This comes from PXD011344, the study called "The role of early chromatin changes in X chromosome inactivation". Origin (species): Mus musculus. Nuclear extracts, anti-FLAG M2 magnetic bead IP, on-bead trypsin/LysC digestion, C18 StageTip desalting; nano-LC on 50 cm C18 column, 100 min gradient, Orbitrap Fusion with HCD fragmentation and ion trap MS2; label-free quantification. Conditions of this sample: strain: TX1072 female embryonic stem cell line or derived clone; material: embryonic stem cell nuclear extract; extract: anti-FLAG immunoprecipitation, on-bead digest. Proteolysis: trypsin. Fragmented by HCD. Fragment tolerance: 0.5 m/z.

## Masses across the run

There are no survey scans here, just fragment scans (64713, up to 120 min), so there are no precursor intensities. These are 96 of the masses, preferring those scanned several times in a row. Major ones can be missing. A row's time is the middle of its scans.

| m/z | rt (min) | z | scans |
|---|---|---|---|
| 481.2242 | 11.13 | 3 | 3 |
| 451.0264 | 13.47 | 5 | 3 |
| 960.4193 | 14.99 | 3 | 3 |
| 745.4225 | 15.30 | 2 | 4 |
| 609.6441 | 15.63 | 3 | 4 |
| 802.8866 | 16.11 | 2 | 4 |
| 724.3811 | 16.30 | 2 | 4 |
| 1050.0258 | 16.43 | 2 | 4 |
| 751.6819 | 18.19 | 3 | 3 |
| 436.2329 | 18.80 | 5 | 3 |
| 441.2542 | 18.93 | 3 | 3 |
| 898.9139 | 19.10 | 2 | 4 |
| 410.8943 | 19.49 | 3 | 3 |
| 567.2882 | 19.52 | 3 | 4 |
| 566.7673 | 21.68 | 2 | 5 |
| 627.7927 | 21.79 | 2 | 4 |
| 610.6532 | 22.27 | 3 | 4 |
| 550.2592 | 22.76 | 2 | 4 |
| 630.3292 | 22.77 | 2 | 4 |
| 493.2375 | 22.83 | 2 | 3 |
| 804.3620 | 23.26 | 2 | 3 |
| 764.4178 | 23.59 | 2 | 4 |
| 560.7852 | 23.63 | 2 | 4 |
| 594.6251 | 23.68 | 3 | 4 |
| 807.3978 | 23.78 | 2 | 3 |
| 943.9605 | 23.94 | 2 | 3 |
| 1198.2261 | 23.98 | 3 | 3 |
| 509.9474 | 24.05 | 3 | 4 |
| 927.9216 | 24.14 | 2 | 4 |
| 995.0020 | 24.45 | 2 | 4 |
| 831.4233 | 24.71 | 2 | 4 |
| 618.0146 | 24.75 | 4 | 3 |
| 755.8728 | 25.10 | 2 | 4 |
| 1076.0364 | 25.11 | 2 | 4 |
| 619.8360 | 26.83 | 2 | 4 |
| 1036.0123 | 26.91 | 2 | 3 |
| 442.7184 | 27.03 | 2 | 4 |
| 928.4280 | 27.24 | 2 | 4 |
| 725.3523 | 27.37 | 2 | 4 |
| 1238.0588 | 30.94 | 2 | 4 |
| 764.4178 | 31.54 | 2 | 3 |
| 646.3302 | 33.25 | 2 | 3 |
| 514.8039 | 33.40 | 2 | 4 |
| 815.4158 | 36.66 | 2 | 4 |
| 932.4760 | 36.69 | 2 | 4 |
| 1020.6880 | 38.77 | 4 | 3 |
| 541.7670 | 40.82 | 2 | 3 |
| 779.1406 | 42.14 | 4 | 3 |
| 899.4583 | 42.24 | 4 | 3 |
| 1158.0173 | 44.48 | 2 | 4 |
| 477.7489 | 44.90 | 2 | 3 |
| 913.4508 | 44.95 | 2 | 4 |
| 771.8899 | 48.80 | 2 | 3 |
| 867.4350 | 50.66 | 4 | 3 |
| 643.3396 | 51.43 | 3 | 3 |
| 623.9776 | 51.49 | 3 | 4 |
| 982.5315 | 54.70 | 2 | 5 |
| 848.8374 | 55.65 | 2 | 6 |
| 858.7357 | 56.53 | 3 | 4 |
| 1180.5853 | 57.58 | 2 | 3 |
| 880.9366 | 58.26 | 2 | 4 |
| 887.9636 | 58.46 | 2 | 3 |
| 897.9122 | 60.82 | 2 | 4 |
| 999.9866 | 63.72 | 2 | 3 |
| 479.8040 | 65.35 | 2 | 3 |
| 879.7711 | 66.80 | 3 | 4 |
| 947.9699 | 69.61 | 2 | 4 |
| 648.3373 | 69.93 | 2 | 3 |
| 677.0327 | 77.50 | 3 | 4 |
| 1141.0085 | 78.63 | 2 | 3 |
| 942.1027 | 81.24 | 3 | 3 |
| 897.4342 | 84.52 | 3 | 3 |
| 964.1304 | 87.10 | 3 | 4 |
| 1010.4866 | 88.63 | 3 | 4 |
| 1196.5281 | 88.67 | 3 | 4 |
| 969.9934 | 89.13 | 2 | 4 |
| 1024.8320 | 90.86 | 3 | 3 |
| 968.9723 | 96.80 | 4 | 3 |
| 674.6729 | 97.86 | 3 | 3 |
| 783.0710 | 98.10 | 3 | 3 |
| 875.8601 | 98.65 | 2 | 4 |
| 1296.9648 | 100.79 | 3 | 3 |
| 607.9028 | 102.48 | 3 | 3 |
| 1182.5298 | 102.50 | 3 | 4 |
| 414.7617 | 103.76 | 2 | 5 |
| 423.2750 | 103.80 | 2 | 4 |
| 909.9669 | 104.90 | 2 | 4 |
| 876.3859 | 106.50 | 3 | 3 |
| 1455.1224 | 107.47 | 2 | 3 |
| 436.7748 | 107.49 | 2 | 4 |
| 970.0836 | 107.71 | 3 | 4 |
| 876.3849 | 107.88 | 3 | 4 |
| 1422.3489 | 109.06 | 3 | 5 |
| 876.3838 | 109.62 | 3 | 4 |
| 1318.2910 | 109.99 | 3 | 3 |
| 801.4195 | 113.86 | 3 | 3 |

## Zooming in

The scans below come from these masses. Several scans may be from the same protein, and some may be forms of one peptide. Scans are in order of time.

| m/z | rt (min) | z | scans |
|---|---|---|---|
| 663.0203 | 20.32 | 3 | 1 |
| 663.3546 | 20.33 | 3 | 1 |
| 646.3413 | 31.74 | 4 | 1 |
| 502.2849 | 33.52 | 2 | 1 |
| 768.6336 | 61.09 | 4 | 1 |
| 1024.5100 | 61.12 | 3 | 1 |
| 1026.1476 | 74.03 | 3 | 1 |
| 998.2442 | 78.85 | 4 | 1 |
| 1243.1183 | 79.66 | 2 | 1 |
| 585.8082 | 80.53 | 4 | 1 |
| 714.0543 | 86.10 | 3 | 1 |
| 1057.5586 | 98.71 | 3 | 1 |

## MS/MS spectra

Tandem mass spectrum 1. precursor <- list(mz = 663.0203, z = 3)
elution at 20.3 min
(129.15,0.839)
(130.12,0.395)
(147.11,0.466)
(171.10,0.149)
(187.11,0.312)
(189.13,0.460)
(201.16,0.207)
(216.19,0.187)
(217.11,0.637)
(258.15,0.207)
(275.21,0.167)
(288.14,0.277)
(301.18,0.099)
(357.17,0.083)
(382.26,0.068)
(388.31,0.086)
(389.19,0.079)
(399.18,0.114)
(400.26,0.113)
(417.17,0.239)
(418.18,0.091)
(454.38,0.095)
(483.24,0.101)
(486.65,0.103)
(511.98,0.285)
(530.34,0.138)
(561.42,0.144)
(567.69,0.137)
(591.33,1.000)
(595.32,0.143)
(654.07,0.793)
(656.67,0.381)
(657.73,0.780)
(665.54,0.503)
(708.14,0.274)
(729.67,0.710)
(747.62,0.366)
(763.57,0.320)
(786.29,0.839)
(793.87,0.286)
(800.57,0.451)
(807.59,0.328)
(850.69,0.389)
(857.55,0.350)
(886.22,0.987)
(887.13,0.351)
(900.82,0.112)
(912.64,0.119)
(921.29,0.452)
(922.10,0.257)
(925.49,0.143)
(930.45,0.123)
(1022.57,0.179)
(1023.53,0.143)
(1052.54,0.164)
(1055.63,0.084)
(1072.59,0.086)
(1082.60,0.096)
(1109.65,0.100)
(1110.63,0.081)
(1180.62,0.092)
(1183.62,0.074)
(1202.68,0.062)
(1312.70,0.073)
First choice: SEAELKQTQALRDELQK - very high, 99%
Protein: Microtubule-actin cross-linking factor 1, isoforms 1/2/3/4 (Macf1, Q9QXZ0)
Peak assignments: y1-H2O = 129.15, y1 = 147.11, a2 = 189.13, b2 = 217.11, y2-NH3 = 258.15, y2 = 275.21, b3 = 288.14, y3 = 388.31, b4-H2O = 399.18, b4 = 417.17, b4 isotope = 418.18, y8 2+ or y12 3+ = 486.65, b5 = 530.34, y14 3+ = 567.69, y15 3+ or b11-H2O 2+ = 591.33, y11 2+ = 665.54, y12 2+ = 729.67, y13 2+ or b7 = 786.29, b14 2+ = 800.57, y14 2+ = 850.69, y15 2+ = 886.22, b16 2+ = 921.29, y9-H2O = 1082.60, y10-H2O = 1183.62, y11-NH3 = 1312.70

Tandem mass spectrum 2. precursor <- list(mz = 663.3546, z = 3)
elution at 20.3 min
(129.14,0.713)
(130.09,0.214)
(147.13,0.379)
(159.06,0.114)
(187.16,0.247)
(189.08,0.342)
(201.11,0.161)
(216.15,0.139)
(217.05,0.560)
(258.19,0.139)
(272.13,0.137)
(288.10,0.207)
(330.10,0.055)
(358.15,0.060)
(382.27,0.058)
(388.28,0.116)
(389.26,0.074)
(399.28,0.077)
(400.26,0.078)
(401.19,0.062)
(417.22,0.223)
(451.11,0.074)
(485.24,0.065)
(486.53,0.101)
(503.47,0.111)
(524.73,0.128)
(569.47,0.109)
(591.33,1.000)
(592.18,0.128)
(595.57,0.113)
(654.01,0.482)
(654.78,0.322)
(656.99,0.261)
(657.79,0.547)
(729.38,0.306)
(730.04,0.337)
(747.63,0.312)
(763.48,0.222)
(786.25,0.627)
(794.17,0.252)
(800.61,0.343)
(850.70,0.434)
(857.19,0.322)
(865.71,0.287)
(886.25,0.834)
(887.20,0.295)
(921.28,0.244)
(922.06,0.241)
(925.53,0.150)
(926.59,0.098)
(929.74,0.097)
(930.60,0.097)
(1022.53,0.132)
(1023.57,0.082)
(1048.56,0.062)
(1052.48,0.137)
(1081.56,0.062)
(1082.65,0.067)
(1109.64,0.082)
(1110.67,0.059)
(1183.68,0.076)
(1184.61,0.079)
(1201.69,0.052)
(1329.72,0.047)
First choice: SEAELKQTQALRDELQK with an M+1 precursor - very high, 99%
Protein: Microtubule-actin cross-linking factor 1, isoforms 1/2/3/4 (Macf1, Q9QXZ0)
Peak assignments: y1-H2O = 129.14, y1 = 147.13, a2 = 189.08, b2 = 217.05, y2-NH3 = 258.19, b3 = 288.10, y3 = 388.28, b4-H2O = 399.28, b4 = 417.22, y7 2+ = 451.11, y8 2+ or y12 3+ = 486.53, y15 3+ or b11-H2O 2+ = 591.33, y12 2+ = 729.38, y13 2+ or b7 = 786.25, b14 2+ = 800.61, y14 2+ = 850.70, b15 2+ = 857.19, y15 2+ = 886.25, b16 2+ = 921.28, y9-H2O = 1082.65, y10-H2O = 1183.68, y10-NH3 = 1184.61, y10 = 1201.69, y11 = 1329.72

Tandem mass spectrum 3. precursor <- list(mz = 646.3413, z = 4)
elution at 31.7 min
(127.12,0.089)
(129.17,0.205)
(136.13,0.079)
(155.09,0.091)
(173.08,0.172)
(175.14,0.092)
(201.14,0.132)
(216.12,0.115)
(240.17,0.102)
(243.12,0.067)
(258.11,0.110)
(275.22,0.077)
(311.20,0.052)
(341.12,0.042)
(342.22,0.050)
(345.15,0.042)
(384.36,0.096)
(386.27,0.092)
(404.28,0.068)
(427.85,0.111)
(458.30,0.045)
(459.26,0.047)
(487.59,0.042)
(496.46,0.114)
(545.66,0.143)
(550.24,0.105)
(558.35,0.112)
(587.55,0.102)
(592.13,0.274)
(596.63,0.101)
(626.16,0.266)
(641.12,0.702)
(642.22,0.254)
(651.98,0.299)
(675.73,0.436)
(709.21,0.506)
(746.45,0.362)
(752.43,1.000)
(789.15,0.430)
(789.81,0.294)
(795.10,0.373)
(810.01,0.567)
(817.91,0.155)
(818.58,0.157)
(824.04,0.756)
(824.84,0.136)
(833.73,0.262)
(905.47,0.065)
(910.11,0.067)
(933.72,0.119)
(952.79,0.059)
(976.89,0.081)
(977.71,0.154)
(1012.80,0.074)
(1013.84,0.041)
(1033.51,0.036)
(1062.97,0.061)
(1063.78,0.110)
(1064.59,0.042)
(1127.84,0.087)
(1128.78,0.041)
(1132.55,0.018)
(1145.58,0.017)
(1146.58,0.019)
First choice: LSQETASTVQKEPLSSEIPRPER - very high, 99%
Protein: Microtubule-actin cross-linking factor 1, isoforms 1/2/3/4 (Macf1, Q9QXZ0)
Peak assignments: a2 = 173.08, y1 = 175.14, b2 = 201.14, b3-H2O = 311.20, y11 3+ = 427.85, b4 = 458.30, b11 2+ = 587.55, y11 2+ = 641.12, b12 2+ or y17 3+ = 651.98, y18 3+ = 675.73, y19 3+ = 709.21, y20 3+ = 752.43, y21 3+ = 795.10, b8 = 818.58, y22 3+ = 824.04, y14 2+ = 833.73, y16 2+ = 933.72, y17 2+ = 976.89, y18 2+ = 1012.80, y19 2+ = 1062.97, y20 2+ = 1127.84

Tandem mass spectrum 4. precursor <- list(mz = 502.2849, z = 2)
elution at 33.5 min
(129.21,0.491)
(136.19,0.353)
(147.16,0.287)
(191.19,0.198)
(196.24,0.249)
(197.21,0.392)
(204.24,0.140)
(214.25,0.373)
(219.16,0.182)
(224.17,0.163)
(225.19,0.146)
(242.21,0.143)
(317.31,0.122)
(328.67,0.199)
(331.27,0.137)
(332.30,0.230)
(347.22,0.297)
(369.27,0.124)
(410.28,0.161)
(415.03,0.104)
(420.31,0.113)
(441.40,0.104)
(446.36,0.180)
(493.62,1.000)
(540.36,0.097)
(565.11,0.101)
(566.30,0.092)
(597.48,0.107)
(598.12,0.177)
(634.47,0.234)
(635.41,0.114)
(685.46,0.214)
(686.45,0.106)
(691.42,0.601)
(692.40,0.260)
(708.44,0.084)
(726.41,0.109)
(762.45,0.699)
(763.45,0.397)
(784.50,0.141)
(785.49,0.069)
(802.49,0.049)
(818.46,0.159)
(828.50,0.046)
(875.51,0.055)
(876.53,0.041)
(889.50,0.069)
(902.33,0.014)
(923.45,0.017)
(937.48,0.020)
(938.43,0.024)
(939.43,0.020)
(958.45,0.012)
First choice: QLAGGMVSLK - very high, 99%
Protein: Microtubule-actin cross-linking factor 1, isoforms 1/2/3/4 (Macf1, Q9QXZ0)
Peak assignments: y1-H2O = 129.21, y1 = 147.16, a2 = 214.25, b2-H2O = 224.17, b2 = 242.21, y3 = 347.22, b5-NH3 = 410.28, y4 = 446.36, prec-H2O 2+ = 493.62, b6-H2O = 540.36, y6 = 634.47, y6 isotope = 635.41, y7 = 691.42, y7 isotope = 692.40, b8-H2O = 726.41, y8 = 762.45, y8 isotope = 763.45, y9 = 875.51

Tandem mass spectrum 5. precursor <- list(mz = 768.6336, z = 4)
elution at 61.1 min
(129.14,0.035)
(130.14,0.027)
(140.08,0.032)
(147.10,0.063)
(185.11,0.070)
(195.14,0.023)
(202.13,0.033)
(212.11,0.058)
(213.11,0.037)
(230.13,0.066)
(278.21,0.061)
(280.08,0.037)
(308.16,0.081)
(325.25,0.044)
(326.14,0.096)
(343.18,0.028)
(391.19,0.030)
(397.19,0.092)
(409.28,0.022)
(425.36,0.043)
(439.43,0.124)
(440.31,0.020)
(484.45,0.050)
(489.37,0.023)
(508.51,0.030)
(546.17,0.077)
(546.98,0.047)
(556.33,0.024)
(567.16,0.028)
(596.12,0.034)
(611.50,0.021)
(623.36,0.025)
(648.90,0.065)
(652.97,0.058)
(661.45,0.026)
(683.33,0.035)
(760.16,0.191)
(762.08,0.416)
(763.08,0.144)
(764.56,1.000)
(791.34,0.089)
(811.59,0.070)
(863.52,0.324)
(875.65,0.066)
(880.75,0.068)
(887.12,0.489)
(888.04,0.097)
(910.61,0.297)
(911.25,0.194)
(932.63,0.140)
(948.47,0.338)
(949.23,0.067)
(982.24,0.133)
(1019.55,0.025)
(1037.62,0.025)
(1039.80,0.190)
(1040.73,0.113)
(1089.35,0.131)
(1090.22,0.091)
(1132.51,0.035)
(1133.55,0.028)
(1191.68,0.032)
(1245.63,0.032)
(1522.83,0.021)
First choice: QTLAATDGHVDVNQVPETLDRQYELMK - very high, 99%
Protein: Microtubule-actin cross-linking factor 1, isoforms 1/2/3/4 (Macf1, Q9QXZ0)
Peak assignments: y1-H2O = 129.14, y1 = 147.10, a2 = 202.13, b2-H2O = 212.11, b2 = 230.13, y2 = 278.21, b3-H2O = 325.25, b3-NH3 = 326.14, b3 = 343.18, y3 = 391.19, b4-NH3 = 397.19, b9-H2O 2+ = 439.43, y7 2+ = 484.45, y10 2+ = 648.90, b13-H2O 2+ = 652.97, y12 2+ = 762.08, prec-H2O 4+ = 764.56, y20 3+ or b22-H2O 3+ = 791.34, y22 3+ = 863.52, y14 2+ = 875.65, y23 3+ = 887.12, y24 3+ = 910.61, y15 2+ = 932.63, y25 3+ = 948.47, y16 2+ = 982.24, y17 2+ = 1039.80, y18 2+ = 1089.35, b12-NH3 = 1191.68, y12 = 1522.83

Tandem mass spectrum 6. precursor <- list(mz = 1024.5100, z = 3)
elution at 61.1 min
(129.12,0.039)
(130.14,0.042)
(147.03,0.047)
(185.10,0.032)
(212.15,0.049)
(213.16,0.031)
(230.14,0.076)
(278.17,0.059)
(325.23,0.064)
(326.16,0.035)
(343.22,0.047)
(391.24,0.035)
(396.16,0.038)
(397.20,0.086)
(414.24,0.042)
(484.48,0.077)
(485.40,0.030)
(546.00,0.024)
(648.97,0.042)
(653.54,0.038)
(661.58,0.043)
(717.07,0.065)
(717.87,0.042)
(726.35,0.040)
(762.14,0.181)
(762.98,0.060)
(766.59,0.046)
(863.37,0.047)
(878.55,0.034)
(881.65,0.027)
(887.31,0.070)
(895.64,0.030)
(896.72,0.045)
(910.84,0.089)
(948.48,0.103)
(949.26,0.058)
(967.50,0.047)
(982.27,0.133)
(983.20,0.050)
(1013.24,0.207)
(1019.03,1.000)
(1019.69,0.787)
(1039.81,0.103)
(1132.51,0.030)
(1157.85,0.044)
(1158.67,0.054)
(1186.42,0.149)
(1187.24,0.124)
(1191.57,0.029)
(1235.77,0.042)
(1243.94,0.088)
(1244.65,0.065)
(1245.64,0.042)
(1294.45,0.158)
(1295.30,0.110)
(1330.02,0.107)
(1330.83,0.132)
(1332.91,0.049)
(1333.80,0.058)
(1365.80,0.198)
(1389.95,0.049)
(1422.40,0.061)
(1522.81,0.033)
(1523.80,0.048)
The same neutral mass as scan 5, at another charge and at about the same time. Shared peaks include scan 5's y2, y3, y12, y12 2+, y16 2+, y17 2+, y24 3+ and y25 3+.
First choice: QTLAATDGHVDVNQVPETLDRQYELMK - very high, 99%
Protein: Microtubule-actin cross-linking factor 1, isoforms 1/2/3/4 (Macf1, Q9QXZ0)
Peak assignments: y1-H2O = 129.12, y1-NH3 = 130.14, y1 = 147.03, b2-H2O = 212.15, b2 = 230.14, y2 = 278.17, b3-H2O = 325.23, b3 = 343.22, y3 = 391.24, b4-H2O = 396.16, b4-NH3 = 397.20, b4 = 414.24, y12 2+ = 762.14, y24 3+ = 910.84, y25 3+ = 948.48, y7 = 967.50, y16 2+ = 982.27, y17 2+ = 1039.81, y19 2+ = 1157.85, y20 2+ or b22-H2O 2+ = 1186.42, b12-NH3 = 1191.57, y21 2+ = 1243.94, y22 2+ = 1294.45, y23 2+ = 1330.02, y12 = 1522.81

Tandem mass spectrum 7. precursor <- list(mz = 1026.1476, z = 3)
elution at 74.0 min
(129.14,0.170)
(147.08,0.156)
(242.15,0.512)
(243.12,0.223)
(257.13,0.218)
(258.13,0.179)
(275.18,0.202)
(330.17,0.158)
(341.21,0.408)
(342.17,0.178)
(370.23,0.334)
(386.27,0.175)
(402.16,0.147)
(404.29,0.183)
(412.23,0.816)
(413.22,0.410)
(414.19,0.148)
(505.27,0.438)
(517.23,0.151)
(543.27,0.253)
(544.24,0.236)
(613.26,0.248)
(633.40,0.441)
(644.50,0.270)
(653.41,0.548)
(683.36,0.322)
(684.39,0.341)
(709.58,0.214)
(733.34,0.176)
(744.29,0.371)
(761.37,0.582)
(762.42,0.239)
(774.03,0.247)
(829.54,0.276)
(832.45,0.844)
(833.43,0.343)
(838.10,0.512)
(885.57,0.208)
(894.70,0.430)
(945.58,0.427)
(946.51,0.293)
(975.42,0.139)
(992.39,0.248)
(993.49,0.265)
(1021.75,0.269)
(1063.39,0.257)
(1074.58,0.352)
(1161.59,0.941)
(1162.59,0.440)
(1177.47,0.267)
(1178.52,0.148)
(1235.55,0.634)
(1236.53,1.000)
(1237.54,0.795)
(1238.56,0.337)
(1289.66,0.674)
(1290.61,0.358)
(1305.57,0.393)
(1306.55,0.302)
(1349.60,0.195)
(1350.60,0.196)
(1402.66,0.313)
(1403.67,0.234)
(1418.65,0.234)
First choice: TYHDLCDGSANQLQQLQSELAQQTEQK - very high, 99%
Protein: Microtubule-actin cross-linking factor 1, isoforms 1/2/3/4 (Macf1, Q9QXZ0)
Peak assignments: y1-H2O = 129.14, y1 = 147.08, y2-H2O = 257.13, y2 = 275.18, y3-H2O = 386.27, b3 = 402.16, y3 = 404.29, y4 = 505.27, b4 = 517.23, y5 = 633.40, b12 2+ = 653.41, b6 = 733.34, y6 = 761.37, y6 isotope = 762.42, b14 2+ = 774.03, y7 = 832.45, y7 isotope = 833.43, b15 2+ = 838.10, b16-H2O 2+ = 885.57, b16 2+ = 894.70, y8 = 945.58, y8 isotope = 946.51, b9-NH3 = 975.42, b9 = 992.39, b10 = 1063.39, y9 = 1074.58, y10 = 1161.59, y10 isotope = 1162.59, b11 = 1177.47, b11 isotope = 1178.52, y11 = 1289.66, y11 isotope = 1290.61, b12 = 1305.57, b12 isotope = 1306.55, y12 = 1402.66, y12 isotope = 1403.67, b13 = 1418.65

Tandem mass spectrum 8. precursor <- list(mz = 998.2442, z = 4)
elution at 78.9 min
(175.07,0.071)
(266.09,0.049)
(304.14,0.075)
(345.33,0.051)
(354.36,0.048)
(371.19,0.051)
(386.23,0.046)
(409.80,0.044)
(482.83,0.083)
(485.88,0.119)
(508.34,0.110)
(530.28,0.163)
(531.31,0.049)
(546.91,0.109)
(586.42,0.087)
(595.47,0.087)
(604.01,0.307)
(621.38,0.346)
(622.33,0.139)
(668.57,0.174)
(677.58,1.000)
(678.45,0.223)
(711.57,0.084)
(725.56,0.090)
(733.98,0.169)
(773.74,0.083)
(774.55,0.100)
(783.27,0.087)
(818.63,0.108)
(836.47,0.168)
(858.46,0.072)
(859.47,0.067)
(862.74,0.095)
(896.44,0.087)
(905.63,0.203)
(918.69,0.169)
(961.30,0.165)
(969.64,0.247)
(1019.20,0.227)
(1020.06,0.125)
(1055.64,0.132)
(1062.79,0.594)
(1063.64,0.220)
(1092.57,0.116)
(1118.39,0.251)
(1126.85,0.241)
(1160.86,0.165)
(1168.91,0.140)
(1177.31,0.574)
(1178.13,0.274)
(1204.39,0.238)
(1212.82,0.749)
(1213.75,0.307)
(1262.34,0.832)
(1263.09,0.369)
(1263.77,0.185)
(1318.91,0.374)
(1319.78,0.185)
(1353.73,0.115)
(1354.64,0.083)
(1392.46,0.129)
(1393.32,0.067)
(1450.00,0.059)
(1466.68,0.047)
First choice: HQELLSQQQNFIVATQSVQSFLDQHSHNLTPEER with an M+1 precursor - high, 85% or anything else - very low, 15%
Protein: Microtubule-actin cross-linking factor 1, isoforms 1/2/3/4 (Macf1, Q9QXZ0)
Peak assignments: y1 = 175.07, b2 = 266.09, y2 = 304.14, b8 2+ = 482.83, b4 = 508.34, y4 = 530.28, y4 isotope = 531.31, b9 2+ = 546.91, b10 2+ = 604.01, b5 = 621.38, b5 isotope = 622.33, b11 2+ = 677.58, b12 2+ = 733.98, b13 2+ = 783.27, b7 = 836.47, y7 = 858.46, y15 2+ = 905.63, y16 2+ = 969.64, y17 2+ = 1019.20, y18 2+ = 1062.79, b9 = 1092.57, y19 2+ = 1126.85, y20 2+ = 1177.31, y21 2+ = 1212.82, y22 2+ = 1262.34, y23 2+ = 1318.91, b11 = 1353.73, b11 isotope = 1354.64, y24 2+ = 1392.46, b12 = 1466.68

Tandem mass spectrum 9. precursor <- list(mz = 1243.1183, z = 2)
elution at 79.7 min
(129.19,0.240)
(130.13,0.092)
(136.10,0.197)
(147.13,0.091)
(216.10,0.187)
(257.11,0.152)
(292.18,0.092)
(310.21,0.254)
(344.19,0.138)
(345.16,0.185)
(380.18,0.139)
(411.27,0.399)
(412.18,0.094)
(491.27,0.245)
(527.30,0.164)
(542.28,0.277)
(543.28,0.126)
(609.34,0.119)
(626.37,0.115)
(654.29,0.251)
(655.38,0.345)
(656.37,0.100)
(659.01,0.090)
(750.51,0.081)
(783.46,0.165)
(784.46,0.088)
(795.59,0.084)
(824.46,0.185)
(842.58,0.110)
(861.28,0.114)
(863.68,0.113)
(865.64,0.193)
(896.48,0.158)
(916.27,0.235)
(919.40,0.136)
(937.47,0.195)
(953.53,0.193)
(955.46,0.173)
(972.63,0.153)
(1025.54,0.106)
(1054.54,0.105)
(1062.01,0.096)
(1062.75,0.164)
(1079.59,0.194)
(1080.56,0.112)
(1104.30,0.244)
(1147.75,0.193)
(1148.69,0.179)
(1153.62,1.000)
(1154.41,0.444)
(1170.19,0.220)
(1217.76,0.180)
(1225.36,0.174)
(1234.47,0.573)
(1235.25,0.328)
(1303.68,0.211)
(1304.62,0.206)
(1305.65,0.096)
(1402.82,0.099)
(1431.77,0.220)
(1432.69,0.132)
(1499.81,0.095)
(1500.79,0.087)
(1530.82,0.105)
First choice: FSQQYSTIVKDYELQLMTYK - very high, 99%
Protein: Microtubule-actin cross-linking factor 1, isoforms 1/2/3/4 (Macf1, Q9QXZ0)
Peak assignments: y1-H2O = 129.19, imm. Y = 136.10, y1 = 147.13, y2-H2O = 292.18, y2 = 310.21, b3-H2O = 345.16, y3 = 411.27, y3 isotope = 412.18, b4 = 491.27, y4 = 542.28, y4 isotope = 543.28, a5 = 626.37, b5 = 654.29, y5 = 655.38, y5 isotope = 656.37, y6 = 783.46, y6 isotope = 784.46, b13 2+ = 795.59, b7-H2O = 824.46, y7 = 896.48, b8-H2O = 937.47, b8 = 955.46, b16 2+ = 972.63, y8 = 1025.54, b9 = 1054.54, y17 2+ = 1062.01, prec-H2O 2+ = 1234.47, y10 = 1303.68, y10 isotope = 1304.62, y11 = 1431.77, y11 isotope = 1432.69, y12 = 1530.82

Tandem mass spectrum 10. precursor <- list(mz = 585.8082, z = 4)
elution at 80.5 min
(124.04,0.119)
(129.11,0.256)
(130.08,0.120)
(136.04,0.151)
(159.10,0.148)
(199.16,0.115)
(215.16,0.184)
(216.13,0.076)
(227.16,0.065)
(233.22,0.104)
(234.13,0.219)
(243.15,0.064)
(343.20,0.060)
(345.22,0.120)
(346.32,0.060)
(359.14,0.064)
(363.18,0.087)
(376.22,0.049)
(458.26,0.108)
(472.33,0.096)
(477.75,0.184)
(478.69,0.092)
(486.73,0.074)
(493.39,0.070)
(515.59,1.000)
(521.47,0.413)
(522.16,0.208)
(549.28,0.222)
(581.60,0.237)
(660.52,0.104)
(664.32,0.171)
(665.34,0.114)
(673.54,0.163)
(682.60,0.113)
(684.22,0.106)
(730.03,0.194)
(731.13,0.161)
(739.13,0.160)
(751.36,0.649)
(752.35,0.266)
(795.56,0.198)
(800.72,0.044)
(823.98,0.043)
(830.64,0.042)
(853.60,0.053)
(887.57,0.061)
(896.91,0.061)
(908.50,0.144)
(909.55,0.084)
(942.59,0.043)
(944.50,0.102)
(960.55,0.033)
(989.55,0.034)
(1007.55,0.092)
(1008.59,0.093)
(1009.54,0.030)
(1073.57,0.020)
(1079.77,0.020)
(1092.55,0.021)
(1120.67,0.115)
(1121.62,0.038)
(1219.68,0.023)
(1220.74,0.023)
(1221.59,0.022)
First choice: ELEKQIEHLKDLISDWESK - very high, 99%
Protein: Microtubule-actin cross-linking factor 1, isoforms 1/2/3/4 (Macf1, Q9QXZ0)
Peak assignments: y1-H2O = 129.11, imm. W = 159.10, a2 = 215.16, y2 = 234.13, b2 = 243.15, y3-H2O = 345.22, y3 = 363.18, y6 2+ = 376.22, a4 = 472.33, y4 = 549.28, prec-H2O 4+ = 581.60, y5 = 664.32, b11-H2O 2+ = 673.54, b11 2+ = 682.60, b12-H2O 2+ = 730.03, b12 2+ = 739.13, y6 = 751.36, y6 isotope = 752.35, b13 2+ = 795.56, y13 2+ = 800.72, b15-H2O 2+ = 887.57, y8-NH3 = 960.55, b8 = 1007.55, y9 = 1092.55, b9 = 1120.67, b9 isotope = 1121.62

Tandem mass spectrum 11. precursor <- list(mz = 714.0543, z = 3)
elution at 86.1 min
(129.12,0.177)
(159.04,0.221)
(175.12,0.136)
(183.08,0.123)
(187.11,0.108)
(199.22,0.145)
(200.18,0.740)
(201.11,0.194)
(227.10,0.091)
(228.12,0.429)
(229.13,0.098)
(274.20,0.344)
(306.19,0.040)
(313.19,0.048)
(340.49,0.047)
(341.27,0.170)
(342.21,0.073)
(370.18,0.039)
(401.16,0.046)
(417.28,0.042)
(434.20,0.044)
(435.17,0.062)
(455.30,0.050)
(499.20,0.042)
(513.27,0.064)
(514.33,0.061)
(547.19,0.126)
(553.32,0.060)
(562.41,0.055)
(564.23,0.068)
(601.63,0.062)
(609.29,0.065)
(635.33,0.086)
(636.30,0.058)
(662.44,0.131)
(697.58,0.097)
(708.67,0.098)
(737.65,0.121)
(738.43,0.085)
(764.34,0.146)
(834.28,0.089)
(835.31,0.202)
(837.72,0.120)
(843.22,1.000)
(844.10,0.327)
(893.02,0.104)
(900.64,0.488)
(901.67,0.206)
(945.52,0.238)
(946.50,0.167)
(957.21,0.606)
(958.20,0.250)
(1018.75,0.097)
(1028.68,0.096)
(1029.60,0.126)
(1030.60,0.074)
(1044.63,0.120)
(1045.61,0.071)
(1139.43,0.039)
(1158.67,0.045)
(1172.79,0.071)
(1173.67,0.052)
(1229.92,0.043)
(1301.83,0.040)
First choice: NLIDPNTAEKVGLLDLMQR - very high, 99%
Protein: Microtubule-actin cross-linking factor 1, isoforms 1/2/3/4 (Macf1, Q9QXZ0)
Peak assignments: y1 = 175.12, a2 = 200.18, b2 = 228.12, y4 2+ = 274.20, a3 = 313.19, b3 = 341.27, y3-NH3 = 417.28, y3 = 434.20, y4 = 547.19, b5 = 553.32, y15 3+ = 562.41, y5 = 662.44, y13 2+ = 737.65, y15 2+ = 843.22, y16 2+ = 900.64, y8 = 945.52, y8 isotope = 946.50, y17 2+ = 957.21, y9 = 1044.63, y9 isotope = 1045.61, y10 = 1172.79, y10 isotope = 1173.67, y11 = 1301.83

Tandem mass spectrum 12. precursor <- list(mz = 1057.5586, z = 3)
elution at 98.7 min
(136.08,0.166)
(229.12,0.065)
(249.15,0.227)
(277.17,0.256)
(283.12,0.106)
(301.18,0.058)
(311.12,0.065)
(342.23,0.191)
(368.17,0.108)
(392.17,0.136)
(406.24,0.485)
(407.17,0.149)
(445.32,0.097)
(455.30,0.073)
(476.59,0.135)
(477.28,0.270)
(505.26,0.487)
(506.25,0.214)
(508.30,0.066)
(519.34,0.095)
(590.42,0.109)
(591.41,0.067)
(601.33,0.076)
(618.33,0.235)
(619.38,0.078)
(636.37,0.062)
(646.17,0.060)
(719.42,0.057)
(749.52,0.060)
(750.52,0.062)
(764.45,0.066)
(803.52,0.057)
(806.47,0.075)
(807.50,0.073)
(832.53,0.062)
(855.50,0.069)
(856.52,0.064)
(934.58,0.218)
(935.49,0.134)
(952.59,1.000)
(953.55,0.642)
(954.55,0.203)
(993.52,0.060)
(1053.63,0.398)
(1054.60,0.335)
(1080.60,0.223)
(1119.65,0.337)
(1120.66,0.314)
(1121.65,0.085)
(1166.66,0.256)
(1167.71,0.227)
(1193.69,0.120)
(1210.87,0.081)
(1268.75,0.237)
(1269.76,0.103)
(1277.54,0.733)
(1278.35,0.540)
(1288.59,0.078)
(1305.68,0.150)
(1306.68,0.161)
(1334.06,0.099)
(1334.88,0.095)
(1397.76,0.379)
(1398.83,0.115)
First choice: YLEVIPFSDIKDEAGNNVLTPPEAIQLGK - high, 90%
Protein: Microtubule-actin cross-linking factor 1, isoforms 1/2/3/4 (Macf1, Q9QXZ0)
Peak assignments: imm. Y = 136.08, a2 = 249.15, b2 = 277.17, b3 = 406.24, b3 isotope = 407.17, y4 = 445.32, b4 = 505.26, b4 isotope = 506.25, a5 = 590.42, b5-NH3 = 601.33, b5 = 618.33, b5 isotope = 619.38, y8 = 855.50, y9-H2O = 934.58, y9 = 952.59, y10 = 1053.63, y10 isotope = 1054.60, y11 = 1166.66, y11 isotope = 1167.71, y24 2+ = 1277.54, b11 = 1305.68, y25 2+ = 1334.06

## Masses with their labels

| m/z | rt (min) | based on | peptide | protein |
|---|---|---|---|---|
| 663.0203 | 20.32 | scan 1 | SEAELKQTQALRDELQK | Macf1 |
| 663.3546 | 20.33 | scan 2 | SEAELKQTQALRDELQK with an M+1 precursor | Macf1 |
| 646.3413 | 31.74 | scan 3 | LSQETASTVQKEPLSSEIPRPER | Macf1 |
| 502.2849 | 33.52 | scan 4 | QLAGGMVSLK | Macf1 |
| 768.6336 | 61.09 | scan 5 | QTLAATDGHVDVNQVPETLDRQYELMK | Macf1 |
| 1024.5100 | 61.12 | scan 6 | QTLAATDGHVDVNQVPETLDRQYELMK | Macf1 |
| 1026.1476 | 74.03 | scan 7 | TYHDLCDGSANQLQQLQSELAQQTEQK | Macf1 |
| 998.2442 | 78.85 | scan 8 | HQELLSQQQNFIVATQSVQSFLDQHSHNLTPEER with an M+1 precursor | Macf1 |
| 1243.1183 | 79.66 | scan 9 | FSQQYSTIVKDYELQLMTYK | Macf1 |
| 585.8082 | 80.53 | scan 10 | ELEKQIEHLKDLISDWESK | Macf1 |
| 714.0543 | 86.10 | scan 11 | NLIDPNTAEKVGLLDLMQR | Macf1 |
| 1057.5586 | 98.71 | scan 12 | YLEVIPFSDIKDEAGNNVLTPPEAIQLGK | Macf1 |

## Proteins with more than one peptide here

- Scans 1, 2, 3, 4, 5, 6, 7, 8, 9, 10, 11 and 12: 10 peptides of Microtubule-actin cross-linking factor 1, isoforms 1/2/3/4 (Macf1, Q9QXZ0). These scans cover residues 1339-1358, 1517-1543, 1703-1721, 1737-1746, 2636-2664, 3057-3079, 3749-3775, 3778-3811, 3832-3848 and 4323-4341 of its 7354 residues.